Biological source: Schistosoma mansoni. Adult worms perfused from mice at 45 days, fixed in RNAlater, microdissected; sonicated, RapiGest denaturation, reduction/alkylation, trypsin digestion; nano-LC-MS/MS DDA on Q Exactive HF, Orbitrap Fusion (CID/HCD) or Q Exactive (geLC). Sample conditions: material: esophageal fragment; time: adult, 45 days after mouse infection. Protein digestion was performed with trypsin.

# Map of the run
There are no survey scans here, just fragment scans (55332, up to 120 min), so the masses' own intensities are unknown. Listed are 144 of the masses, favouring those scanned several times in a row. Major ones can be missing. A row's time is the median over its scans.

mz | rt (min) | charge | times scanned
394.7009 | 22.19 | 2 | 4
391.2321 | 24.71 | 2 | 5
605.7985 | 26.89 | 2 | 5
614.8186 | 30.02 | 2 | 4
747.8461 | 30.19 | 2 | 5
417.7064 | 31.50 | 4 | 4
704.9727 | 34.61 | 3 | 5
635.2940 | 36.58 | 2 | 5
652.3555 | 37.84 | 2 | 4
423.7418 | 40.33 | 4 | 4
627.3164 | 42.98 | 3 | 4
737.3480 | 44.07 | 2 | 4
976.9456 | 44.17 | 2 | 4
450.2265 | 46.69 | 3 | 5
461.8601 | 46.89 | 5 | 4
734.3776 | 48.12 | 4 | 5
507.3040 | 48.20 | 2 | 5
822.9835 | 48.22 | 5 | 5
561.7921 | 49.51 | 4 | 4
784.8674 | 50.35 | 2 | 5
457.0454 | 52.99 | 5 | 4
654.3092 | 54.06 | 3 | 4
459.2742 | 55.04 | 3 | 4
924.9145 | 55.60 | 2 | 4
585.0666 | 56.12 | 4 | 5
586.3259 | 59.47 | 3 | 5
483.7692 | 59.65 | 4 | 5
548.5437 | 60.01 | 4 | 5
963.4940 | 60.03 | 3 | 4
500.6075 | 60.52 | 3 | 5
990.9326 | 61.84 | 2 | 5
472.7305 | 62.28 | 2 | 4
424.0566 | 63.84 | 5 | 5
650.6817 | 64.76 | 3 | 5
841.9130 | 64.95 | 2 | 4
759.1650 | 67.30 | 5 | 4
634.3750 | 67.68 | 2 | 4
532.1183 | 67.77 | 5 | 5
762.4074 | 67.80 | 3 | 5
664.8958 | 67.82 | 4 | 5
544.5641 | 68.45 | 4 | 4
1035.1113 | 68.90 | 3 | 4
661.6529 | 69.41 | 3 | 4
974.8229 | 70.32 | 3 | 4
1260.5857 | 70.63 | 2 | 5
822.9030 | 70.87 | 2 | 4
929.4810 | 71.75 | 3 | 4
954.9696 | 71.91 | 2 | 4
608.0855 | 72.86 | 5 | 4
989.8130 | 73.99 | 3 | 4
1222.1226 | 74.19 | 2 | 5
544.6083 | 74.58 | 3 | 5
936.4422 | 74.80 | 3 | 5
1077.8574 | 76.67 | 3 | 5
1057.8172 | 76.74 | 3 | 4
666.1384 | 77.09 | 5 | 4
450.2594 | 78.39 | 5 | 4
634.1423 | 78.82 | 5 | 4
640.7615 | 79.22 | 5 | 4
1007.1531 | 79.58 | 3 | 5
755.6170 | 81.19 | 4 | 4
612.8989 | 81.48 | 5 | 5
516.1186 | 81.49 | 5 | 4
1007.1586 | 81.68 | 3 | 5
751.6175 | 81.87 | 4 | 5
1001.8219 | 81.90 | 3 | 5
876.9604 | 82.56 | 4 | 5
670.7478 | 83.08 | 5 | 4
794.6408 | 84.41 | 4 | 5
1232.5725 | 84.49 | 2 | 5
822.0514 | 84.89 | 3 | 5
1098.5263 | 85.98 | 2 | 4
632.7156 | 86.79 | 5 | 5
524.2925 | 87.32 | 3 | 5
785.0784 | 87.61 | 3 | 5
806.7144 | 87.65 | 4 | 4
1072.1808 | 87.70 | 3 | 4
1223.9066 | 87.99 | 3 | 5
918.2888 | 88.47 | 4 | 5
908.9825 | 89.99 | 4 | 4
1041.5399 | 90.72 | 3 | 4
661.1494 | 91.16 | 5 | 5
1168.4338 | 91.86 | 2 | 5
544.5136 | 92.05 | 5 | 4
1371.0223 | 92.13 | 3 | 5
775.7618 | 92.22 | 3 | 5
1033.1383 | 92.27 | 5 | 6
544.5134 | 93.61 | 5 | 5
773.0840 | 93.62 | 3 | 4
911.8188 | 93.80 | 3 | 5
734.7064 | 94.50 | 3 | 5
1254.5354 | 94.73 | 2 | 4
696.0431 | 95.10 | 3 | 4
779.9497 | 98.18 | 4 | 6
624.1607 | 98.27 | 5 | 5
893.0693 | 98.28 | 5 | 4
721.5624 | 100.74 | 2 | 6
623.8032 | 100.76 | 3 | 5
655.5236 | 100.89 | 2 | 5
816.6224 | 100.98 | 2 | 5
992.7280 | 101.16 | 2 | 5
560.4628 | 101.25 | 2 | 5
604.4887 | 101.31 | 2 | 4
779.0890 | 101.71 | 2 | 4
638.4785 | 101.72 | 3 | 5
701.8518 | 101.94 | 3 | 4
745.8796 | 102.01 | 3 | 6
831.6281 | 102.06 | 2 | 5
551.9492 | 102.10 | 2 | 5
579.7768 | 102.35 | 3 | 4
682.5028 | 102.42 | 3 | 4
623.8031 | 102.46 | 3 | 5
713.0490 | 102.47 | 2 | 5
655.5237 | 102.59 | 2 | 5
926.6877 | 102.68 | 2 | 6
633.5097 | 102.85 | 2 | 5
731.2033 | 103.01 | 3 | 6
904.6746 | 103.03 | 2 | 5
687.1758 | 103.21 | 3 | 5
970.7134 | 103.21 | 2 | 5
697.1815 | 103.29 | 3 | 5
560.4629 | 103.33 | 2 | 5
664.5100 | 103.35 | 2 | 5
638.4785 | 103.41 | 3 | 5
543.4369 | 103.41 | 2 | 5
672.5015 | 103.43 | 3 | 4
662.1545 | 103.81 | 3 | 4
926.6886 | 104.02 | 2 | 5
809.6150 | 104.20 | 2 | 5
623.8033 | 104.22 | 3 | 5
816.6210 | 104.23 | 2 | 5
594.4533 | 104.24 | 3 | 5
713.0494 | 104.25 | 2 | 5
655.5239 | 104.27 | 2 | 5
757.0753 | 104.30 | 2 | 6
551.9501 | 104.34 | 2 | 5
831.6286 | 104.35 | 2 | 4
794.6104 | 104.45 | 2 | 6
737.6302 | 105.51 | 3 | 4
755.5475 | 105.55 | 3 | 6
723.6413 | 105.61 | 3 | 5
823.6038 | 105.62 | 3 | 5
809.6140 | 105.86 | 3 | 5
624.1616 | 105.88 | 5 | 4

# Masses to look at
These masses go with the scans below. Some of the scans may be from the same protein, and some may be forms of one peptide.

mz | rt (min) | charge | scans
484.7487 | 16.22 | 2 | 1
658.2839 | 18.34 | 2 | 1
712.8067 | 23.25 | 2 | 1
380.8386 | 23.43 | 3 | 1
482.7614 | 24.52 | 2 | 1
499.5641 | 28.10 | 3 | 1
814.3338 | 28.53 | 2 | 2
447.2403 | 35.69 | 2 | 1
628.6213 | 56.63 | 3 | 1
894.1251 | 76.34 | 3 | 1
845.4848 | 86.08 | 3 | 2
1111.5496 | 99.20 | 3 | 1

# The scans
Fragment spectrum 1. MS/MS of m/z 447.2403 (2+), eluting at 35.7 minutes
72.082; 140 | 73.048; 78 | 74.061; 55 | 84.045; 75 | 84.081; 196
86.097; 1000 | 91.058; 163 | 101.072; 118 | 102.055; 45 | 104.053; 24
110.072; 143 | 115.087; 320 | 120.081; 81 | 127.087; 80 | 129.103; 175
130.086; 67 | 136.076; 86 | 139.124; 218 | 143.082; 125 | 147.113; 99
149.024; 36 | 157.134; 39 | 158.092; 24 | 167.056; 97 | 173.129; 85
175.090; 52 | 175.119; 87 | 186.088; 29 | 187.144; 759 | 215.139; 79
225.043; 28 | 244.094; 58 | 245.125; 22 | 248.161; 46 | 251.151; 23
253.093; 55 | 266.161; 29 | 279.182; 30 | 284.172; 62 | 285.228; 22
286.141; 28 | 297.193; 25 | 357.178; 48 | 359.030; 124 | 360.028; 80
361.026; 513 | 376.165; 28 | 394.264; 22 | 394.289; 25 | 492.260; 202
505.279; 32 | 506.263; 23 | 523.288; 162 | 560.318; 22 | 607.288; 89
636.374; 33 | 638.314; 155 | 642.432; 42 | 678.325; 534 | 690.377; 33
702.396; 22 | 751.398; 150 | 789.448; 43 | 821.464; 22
Fragment assignments:
| m/z | ion |
|---|---|
| 147.113 | y1 |
| 248.161 | y2 |
| 523.288 | y4 |
| 638.314 | y5 |
| 751.398 | y6 |
| 143.082 | b2 |
| 129.103 | y1-H2O |
| 130.086 | y1-NH3 |
| 505.279 | y4-H2O |
| 506.263 | y4-NH3 |
| 115.087 | a2 |
| 357.178 | internal LDQ |
| 74.061 | T immonium |
| 84.045 | Q-NH3 immonium |
| 84.081 | K-NH3 immonium |
| 86.097 | L/I immonium |
| 101.072 | Q immonium |
| 120.081 | F immonium |
Best match: AALDQFTK
ID confidence: 0.99
Source protein: Putative tropinone reductase (G4VFX0)
Probably co-isolated: KPAPEIAAYLHK [z=3] - y2 284.172, b3 297.193, y4 560.318, b6 636.374, y6 702.396

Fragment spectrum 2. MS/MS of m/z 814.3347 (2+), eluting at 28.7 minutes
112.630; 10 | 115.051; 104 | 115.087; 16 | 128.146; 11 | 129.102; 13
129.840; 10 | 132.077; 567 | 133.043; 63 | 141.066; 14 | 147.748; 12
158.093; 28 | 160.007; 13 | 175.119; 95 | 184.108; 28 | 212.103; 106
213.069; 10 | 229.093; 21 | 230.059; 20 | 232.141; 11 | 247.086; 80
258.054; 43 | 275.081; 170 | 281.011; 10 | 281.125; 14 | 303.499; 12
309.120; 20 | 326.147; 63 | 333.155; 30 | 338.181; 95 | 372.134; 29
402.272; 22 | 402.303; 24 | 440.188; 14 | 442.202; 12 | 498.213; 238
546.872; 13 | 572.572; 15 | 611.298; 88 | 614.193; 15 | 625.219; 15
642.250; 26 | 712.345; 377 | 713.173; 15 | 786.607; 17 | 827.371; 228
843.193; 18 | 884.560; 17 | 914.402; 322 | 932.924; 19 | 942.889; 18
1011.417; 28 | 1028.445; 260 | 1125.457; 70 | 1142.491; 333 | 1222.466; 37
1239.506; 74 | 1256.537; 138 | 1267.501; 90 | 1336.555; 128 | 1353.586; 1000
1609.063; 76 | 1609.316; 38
Fragment assignments:
| m/z | ion |
|---|---|
| 175.119 | y1 |
| 338.181 | y2 |
| 498.213 | y3 |
| 611.298 | y4 |
| 712.345 | y5 |
| 827.371 | y6 |
| 914.402 | y7 |
| 1028.445 | y8 |
| 1142.491 | y9 |
| 1256.537 | y10 |
| 1353.586 | y11 |
| 275.081 | b2 |
| 372.134 | b3 |
| 158.093 | y1-NH3 |
| 1011.417 | y8-NH3 |
| 1125.457 | y9-NH3 |
| 1239.506 | y10-NH3 |
| 1336.555 | y11-NH3 |
| 258.054 | b2-NH3 |
| 247.086 | a2 |
| 184.108 | internal PN-CO |
| 212.103 | internal PN |
| 229.093 | internal NN |
| 326.147 | internal PNN |
| 440.188 | internal PNNN |
| 642.250 | internal PNNNSD |
| 133.043 | C(cam) immonium |
Best match: NC[Carbamidomethyl]PNNNSDTLC[Carbamidomethyl]YR
ID confidence: 0.99
Source protein: Putative cellular nucleic acid binding protein (A0A3Q0KTT1)

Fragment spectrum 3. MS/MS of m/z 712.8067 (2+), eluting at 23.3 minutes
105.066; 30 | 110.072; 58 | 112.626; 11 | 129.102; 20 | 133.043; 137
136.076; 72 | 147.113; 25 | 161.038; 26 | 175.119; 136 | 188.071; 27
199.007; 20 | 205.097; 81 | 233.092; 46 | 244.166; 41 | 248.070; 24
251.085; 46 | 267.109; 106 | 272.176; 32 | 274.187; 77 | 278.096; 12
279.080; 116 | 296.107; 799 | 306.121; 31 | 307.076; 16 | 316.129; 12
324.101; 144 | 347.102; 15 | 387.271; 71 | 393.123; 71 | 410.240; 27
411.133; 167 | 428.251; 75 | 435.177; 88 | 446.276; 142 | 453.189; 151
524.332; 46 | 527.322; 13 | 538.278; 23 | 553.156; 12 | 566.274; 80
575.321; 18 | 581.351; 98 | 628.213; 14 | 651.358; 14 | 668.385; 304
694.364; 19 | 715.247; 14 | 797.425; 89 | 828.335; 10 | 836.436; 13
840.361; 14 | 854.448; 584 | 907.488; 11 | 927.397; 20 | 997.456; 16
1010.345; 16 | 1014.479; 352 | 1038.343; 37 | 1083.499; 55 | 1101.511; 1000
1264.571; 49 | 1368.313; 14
Fragment assignments:
| m/z | ion |
|---|---|
| 175.119 | y1 |
| 274.187 | y2 |
| 387.271 | y3 |
| 524.332 | y4 |
| 581.351 | y5 |
| 668.385 | y6 |
| 797.425 | y7 |
| 854.448 | y8 |
| 1014.479 | y9 |
| 1101.511 | y10 |
| 1264.571 | y11 |
| 324.101 | b2 |
| 411.133 | b3 |
| 1038.343 | b9 |
| 651.358 | y6-NH3 |
| 836.436 | y8-H2O |
| 997.456 | y9-NH3 |
| 1083.499 | y10-H2O |
| 393.123 | b3-H2O |
| 553.156 | b4-H2O |
| 133.043 | a1 |
| 296.107 | a2 |
| 1010.345 | a9 |
| 248.070 | internal SC[Carbamidomethyl] |
| 347.102 | internal C[Carbamidomethyl]GE |
| 110.072 | H immonium |
| 136.076 | Y immonium |
Best match: C[Carbamidomethyl]YSC[Carbamidomethyl]GESGHIVR
ID confidence: 0.99
Source protein: Putative cellular nucleic acid binding protein (A0A3Q0KTT1)

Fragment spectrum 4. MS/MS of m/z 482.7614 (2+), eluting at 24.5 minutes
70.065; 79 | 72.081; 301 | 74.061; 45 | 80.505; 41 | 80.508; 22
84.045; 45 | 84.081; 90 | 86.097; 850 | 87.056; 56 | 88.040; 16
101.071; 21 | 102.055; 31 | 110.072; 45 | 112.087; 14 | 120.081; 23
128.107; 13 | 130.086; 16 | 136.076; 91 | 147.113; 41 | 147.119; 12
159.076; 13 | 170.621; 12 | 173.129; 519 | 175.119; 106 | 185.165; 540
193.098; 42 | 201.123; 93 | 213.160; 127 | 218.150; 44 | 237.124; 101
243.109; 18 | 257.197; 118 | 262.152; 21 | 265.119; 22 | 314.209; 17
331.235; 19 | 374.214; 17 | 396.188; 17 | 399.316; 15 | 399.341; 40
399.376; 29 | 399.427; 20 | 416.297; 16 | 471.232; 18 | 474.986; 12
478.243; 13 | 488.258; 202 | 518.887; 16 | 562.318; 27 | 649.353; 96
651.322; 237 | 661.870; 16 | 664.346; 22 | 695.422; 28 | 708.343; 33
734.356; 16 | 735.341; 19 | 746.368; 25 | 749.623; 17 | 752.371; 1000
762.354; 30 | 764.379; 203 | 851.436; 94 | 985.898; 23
Fragment assignments:
| m/z | ion |
|---|---|
| 175.119 | y1 |
| 374.214 | y3 |
| 488.258 | y4 |
| 651.322 | y5 |
| 752.371 | y6 |
| 851.436 | y7 |
| 213.160 | b2 |
| 314.209 | b3 |
| 471.232 | y4-NH3 |
| 734.356 | y6-H2O |
| 735.341 | y6-NH3 |
| 185.165 | a2 |
| 237.124 | internal TY-CO |
| 243.109 | internal NQ |
| 265.119 | internal TY |
| 72.081 | V immonium |
| 74.061 | T immonium |
| 84.045 | Q-NH3 immonium |
| 86.097 | L/I immonium |
| 87.056 | N immonium |
| 101.071 | Q immonium |
| 112.087 | R-NH3 immonium |
| 136.076 | Y immonium |
Best match: LVTYNQAR
ID confidence: 0.90
Source protein: Tryptophan--tRNA ligase, cytoplasmic (G4VC69)
Probably co-isolated: SLDSGSSLAK [z=2] - y1 147.113, b2 201.123, y2 218.150, y3 331.235, y6 562.318, y7 649.353, y8 764.379

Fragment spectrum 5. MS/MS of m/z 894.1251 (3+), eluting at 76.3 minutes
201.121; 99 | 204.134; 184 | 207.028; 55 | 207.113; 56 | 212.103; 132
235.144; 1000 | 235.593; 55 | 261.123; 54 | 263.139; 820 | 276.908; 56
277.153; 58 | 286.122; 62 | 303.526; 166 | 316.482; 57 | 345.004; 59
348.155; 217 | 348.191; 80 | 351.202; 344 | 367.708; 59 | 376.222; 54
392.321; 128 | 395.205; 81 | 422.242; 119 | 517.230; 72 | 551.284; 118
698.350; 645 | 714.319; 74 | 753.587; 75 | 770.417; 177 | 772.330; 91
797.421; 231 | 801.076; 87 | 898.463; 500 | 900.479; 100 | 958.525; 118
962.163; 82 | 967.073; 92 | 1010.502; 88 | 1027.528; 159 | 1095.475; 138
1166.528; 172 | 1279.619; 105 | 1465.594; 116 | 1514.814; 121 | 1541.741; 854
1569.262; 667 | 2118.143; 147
Fragment assignments:
| m/z | ion |
|---|---|
| 204.134 | y2 |
| 351.202 | y3 |
| 422.242 | y4 |
| 551.284 | y5 |
| 698.350 | y6 |
| 797.421 | y7 |
| 898.463 | y8 |
| 263.139 | b2 |
| 376.222 | b3 |
| 770.417 | b7 |
| 1541.741 | b14 |
| 235.144 | a2 |
| 201.121 | internal TV |
| 277.153 | internal YI |
| 348.155 | internal FEA |
| 348.191 | internal YIA |
| 395.205 | internal ASVH |
Best match: VYIASVHPELTESDIQTVFEAFGK
ID confidence: 0.90
Source protein: Fuse-binding protein-interacting repressor siahbp1, putative (G4LVJ1)

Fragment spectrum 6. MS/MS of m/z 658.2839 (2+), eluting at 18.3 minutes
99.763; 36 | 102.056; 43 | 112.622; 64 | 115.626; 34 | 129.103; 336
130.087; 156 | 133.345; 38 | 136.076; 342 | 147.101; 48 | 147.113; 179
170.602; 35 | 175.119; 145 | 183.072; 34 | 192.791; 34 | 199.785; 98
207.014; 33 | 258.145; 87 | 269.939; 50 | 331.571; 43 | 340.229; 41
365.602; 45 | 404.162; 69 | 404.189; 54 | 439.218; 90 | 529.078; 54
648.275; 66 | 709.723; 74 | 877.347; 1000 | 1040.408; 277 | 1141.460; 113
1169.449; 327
Fragment assignments:
| m/z | ion |
|---|---|
| 147.113 | y1 |
| 439.218 | y3 |
| 648.275 | b6 |
| 877.347 | b8 |
| 1040.408 | b9 |
| 1169.449 | b10 |
| 129.103 | y1-H2O |
| 130.087 | y1-NH3 |
| 258.145 | y2-H2O |
| 1141.460 | a10 |
| 102.056 | E immonium |
| 136.076 | Y immonium |
Best match: RSGMSENDYEK
ID confidence: 0.90
Source protein: Putative tropinone reductase (G4VFX0)

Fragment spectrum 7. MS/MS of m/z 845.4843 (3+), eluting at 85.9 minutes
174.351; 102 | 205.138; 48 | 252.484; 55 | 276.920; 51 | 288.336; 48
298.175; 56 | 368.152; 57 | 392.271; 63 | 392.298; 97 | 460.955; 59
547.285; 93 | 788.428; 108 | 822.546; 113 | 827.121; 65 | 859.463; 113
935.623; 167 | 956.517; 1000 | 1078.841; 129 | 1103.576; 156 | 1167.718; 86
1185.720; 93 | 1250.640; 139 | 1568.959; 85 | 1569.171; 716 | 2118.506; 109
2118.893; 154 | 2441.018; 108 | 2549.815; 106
Fragment assignments:
| m/z | ion |
|---|---|
| 547.285 | y5 |
| 788.428 | y7 |
| 859.463 | y8 |
| 956.517 | y9 |
| 1103.576 | y10 |
| 1250.640 | y11 |
| 822.546 | b8 |
| 935.623 | b9 |
| 1185.720 | b11 |
| 1167.718 | b11-H2O |
| 298.175 | internal PSL |
Best match: LGLLKPSLIYSVFFPALQGNQTK
ID confidence: 0.90
Source protein: Tryptophan--tRNA ligase, cytoplasmic (G4VC69)

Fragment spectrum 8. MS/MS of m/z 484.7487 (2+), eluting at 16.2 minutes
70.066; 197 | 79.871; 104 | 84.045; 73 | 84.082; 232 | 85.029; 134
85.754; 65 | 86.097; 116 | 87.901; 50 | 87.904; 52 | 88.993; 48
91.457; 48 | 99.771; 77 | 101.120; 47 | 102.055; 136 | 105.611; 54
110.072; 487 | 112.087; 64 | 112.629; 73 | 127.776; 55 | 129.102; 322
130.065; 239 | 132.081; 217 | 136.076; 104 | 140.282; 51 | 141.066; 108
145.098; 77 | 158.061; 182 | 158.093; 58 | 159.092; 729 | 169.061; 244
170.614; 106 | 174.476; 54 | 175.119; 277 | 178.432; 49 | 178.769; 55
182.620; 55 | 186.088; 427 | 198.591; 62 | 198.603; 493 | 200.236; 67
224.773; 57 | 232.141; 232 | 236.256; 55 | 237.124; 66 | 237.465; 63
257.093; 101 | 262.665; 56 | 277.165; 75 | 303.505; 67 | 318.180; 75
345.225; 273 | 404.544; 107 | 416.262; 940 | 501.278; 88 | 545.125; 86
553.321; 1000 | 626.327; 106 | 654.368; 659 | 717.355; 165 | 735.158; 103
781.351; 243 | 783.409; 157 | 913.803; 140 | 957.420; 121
Fragment assignments:
| m/z | ion |
|---|---|
| 175.119 | y1 |
| 232.141 | y2 |
| 345.225 | y3 |
| 416.262 | y4 |
| 553.321 | y5 |
| 277.165 | y5²⁺ |
| 654.368 | y6 |
| 783.409 | y7 |
| 186.088 | b2 |
| 169.061 | b2-NH3 |
| 158.093 | a2 |
| 84.045 | E-H2O immonium |
| 86.097 | L/I immonium |
| 102.055 | E immonium |
| 110.072 | H immonium |
| 112.087 | R-NH3 immonium |
Best match: ANETHALGR
ID confidence: 0.99
Source protein: Putative tropinone reductase (G4VFX0)

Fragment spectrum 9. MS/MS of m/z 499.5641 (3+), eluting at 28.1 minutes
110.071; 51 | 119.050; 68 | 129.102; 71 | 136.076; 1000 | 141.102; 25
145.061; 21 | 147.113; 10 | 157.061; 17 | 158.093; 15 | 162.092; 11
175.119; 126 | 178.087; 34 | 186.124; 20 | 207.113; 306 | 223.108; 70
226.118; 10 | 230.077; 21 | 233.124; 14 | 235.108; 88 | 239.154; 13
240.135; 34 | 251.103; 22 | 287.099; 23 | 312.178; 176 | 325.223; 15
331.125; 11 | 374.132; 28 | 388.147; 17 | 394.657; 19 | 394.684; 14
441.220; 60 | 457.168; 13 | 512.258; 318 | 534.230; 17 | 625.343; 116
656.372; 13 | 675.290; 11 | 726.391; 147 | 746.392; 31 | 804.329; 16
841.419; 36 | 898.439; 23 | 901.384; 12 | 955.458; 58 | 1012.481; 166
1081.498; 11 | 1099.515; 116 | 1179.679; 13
Fragment assignments:
| m/z | ion |
|---|---|
| 175.119 | y1 |
| 312.178 | y2 |
| 441.220 | y3 |
| 512.258 | y4 |
| 625.343 | y5 |
| 726.391 | y6 |
| 841.419 | y7 |
| 898.439 | y8 |
| 955.458 | y9 |
| 1012.481 | y10 |
| 1099.515 | y11 |
| 235.108 | b2 |
| 158.093 | y1-NH3 |
| 1081.498 | y11-H2O |
| 207.113 | a2 |
| 145.061 | internal SG |
| 223.108 | internal YS-CO |
| 230.077 | internal GGD |
| 251.103 | internal YS |
| 287.099 | internal GGGD |
| 331.125 | internal GGDT |
| 110.071 | H immonium |
| 136.076 | Y immonium |
Best match: YAYSGGGDTIAEHR
ID confidence: 0.99
Source protein: Tryptophan--tRNA ligase, cytoplasmic (G4VC69)

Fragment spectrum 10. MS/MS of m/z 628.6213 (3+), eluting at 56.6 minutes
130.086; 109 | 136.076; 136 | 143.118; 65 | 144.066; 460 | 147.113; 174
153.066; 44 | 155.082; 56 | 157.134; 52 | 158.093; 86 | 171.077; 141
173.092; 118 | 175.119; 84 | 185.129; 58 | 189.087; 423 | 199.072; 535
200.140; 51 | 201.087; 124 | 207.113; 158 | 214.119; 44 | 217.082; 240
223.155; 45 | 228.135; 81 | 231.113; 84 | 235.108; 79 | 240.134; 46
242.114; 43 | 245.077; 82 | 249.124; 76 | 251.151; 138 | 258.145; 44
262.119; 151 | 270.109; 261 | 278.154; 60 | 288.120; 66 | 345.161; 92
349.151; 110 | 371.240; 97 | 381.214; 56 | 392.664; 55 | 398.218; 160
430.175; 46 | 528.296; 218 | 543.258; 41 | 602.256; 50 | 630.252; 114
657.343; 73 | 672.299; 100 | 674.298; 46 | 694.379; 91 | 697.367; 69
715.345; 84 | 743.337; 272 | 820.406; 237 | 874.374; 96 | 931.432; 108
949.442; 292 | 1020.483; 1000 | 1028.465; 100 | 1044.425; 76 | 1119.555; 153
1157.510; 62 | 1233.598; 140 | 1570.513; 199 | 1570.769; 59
Fragment assignments:
| m/z | ion |
|---|---|
| 147.113 | y1 |
| 278.154 | y2 |
| 528.296 | y4 |
| 657.343 | y5 |
| 820.406 | y6 |
| 949.442 | y7 |
| 1020.483 | y8 |
| 1119.555 | y9 |
| 1233.598 | y10 |
| 217.082 | b2 |
| 288.120 | b3 |
| 130.086 | y1-NH3 |
| 931.432 | y7-H2O |
| 199.072 | b2-H2O |
| 270.109 | b3-H2O |
| 189.087 | a2 |
| 155.082 | internal TA-H2O |
| 173.092 | internal TA |
| 201.087 | internal AE |
| 207.113 | internal SF-CO |
| 214.119 | internal NV |
| 223.155 | internal HL-CO |
| 235.108 | internal SF |
| 251.151 | internal HL |
| 262.119 | internal FN |
| 349.151 | internal SFN |
| 430.175 | internal YEH |
| 543.258 | internal YEHL |
| 136.076 | Y immonium |
Best match: DTAESFNVAEYEHLMK
ID confidence: 0.99
Source protein: Putative tropinone reductase (G4VFX0)

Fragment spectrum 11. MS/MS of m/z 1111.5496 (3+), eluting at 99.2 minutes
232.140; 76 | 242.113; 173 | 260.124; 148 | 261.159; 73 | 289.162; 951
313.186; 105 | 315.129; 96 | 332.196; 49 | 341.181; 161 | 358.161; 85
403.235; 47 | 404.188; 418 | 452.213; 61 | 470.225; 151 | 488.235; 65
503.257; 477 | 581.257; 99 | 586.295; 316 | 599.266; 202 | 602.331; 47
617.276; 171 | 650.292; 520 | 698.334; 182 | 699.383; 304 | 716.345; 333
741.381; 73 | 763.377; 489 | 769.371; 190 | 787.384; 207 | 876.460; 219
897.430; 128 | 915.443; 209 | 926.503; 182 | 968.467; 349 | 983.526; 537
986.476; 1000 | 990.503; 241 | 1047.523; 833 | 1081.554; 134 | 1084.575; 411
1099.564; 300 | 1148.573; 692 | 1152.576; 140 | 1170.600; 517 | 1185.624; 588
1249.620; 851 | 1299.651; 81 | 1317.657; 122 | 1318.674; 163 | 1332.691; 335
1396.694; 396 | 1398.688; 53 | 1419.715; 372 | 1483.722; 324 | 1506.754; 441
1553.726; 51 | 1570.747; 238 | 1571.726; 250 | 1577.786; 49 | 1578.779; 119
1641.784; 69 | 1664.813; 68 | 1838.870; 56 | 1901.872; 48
Fragment assignments:
| m/z | ion |
|---|---|
| 232.140 | y2 |
| 289.162 | y3 |
| 404.188 | y4 |
| 503.257 | y5 |
| 650.292 | y6 |
| 763.377 | y7 |
| 876.460 | y8 |
| 990.503 | y9 |
| 1047.523 | y10 |
| 1148.573 | y11 |
| 1249.620 | y12 |
| 1396.694 | y13 |
| 1483.722 | y14 |
| 1570.747 | y15 |
| 1641.784 | y16 |
| 260.124 | b3 |
| 488.235 | b5 |
| 617.276 | b6 |
| 716.345 | b7 |
| 787.384 | b8 |
| 915.443 | b9 |
| 986.476 | b10 |
| 1099.564 | b11 |
| 1170.600 | b12 |
| 1317.657 | b13 |
| 586.295 | y6-CH4SO |
| 699.383 | y7-CH4SO |
| 926.503 | y9-CH4SO |
| 983.526 | y10-CH4SO |
| 1084.575 | y11-CH4SO |
| 1185.624 | y12-CH4SO |
| 1332.691 | y13-CH4SO |
| 1419.715 | y14-CH4SO |
| 1506.754 | y15-CH4SO |
| 1553.726 | y15-NH3 |
| 1577.786 | y16-CH4SO |
| 1664.813 | y17-CH4SO |
| 1578.779 | y31-H2O²⁺ |
| 242.113 | b3-H2O |
| 341.181 | b4-H2O |
| 470.225 | b5-H2O |
| 599.266 | b6-H2O |
| 698.334 | b7-H2O |
| 769.371 | b8-H2O |
| 897.430 | b9-H2O |
| 968.467 | b10-H2O |
| 1081.554 | b11-H2O |
| 1299.651 | b13-H2O |
| 261.159 | internal FL |
| 313.186 | internal QAI |
| 332.196 | internal IAF |
| 358.161 | internal VEE |
| 403.235 | internal AIAF |
Best match: TGTVEEVAQAIAFLSSSASSFTTGNLLM[Oxidation]VDGGR
ID confidence: 0.99
Source protein: Putative tropinone reductase (G4VFX0)

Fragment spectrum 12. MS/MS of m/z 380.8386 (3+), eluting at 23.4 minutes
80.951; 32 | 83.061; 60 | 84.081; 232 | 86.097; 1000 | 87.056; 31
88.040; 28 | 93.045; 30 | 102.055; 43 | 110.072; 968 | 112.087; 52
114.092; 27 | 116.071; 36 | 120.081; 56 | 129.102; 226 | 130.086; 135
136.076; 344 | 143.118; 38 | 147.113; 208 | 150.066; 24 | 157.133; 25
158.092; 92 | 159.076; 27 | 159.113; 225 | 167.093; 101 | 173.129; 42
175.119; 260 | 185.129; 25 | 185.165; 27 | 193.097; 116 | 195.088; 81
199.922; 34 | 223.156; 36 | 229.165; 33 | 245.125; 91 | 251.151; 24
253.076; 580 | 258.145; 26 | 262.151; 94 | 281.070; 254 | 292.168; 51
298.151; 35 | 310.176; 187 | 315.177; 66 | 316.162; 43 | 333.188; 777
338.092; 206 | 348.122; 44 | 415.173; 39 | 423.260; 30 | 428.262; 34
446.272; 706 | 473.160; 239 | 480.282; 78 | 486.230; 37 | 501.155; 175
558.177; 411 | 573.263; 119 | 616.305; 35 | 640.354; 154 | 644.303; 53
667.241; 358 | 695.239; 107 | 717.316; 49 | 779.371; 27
Fragment assignments:
| m/z | ion |
|---|---|
| 175.119 | y1 |
| 262.151 | y2 |
| 333.188 | y3 |
| 446.272 | y4 |
| 292.168 | y5²⁺ |
| 640.354 | y6 |
| 281.070 | b2 |
| 338.092 | b3 |
| 501.155 | b4 |
| 558.177 | b5 |
| 695.239 | b6 |
| 348.122 | b6²⁺ |
| 158.092 | y1-NH3 |
| 245.125 | y2-NH3 |
| 315.177 | y3-H2O |
| 316.162 | y3-NH3 |
| 428.262 | y4-H2O |
| 253.076 | a2 |
| 473.160 | a4 |
| 667.241 | a6 |
| 157.133 | internal IA-CO |
| 159.076 | internal AS |
| 167.093 | internal HG-CO |
| 185.129 | internal IA |
| 195.088 | internal HG |
| 223.156 | internal HI-CO |
| 251.151 | internal HI |
| 415.173 | internal HGYG |
| 86.097 | L/I immonium |
| 110.072 | H immonium |
| 112.087 | R-NH3 immonium |
| 136.076 | Y immonium |
Best match: C[Pyro-carbamidomethyl]HGYGHIASR
ID confidence: 0.75
Source protein: Putative cellular nucleic acid binding protein (A0A3Q0KTT1), if the peptide is right

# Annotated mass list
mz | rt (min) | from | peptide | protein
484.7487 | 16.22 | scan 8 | ANETHALGR | Putative tropinone reductase (G4VFX0)
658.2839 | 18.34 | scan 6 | RSGMSENDYEK | Putative tropinone reductase (G4VFX0)
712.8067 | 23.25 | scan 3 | C[Carbamidomethyl]YSC[Carbamidomethyl]GESGHIVR | Putative cellular nucleic acid binding protein (A0A3Q0KTT1)
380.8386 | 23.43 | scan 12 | C[Pyro-carbamidomethyl]HGYGHIASR (uncertain) | Putative cellular nucleic acid binding protein (A0A3Q0KTT1), if the peptide is right
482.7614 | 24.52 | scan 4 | LVTYNQAR | Tryptophan--tRNA ligase, cytoplasmic (G4VC69)
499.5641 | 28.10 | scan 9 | YAYSGGGDTIAEHR | Tryptophan--tRNA ligase, cytoplasmic (G4VC69)
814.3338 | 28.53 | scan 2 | NC[Carbamidomethyl]PNNNSDTLC[Carbamidomethyl]YR | Putative cellular nucleic acid binding protein (A0A3Q0KTT1)
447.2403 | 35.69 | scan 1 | AALDQFTK | Putative tropinone reductase (G4VFX0)
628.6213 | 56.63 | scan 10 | DTAESFNVAEYEHLMK | Putative tropinone reductase (G4VFX0)
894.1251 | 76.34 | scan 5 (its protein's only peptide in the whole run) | VYIASVHPELTESDIQTVFEAFGK | Fuse-binding protein-interacting repressor siahbp1, putative (G4LVJ1) (rests on one peptide)
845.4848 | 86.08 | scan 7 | LGLLKPSLIYSVFFPALQGNQTK | Tryptophan--tRNA ligase, cytoplasmic (G4VC69)
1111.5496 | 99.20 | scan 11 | TGTVEEVAQAIAFLSSSASSFTTGNLLM[Oxidation]VDGGR | Putative tropinone reductase (G4VFX0)

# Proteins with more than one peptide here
- Scans 1, 6, 8, 10 and 11: 5 peptides of Putative tropinone reductase (G4VFX0). These scans cover residues 106-121, 168-175, 203-213 and 218-259 of its 265 residues.
- Scans 2 and 3: 2 peptides of Putative cellular nucleic acid binding protein (A0A3Q0KTT1). These scans cover residues 116-140 of its 178 residues. Scan 12 may belong here too.
- Scans 4, 7 and 9: 3 peptides of Tryptophan--tRNA ligase, cytoplasmic (G4VC69). These scans cover residues 194-201, 267-289 and 315-328 of its 411 residues.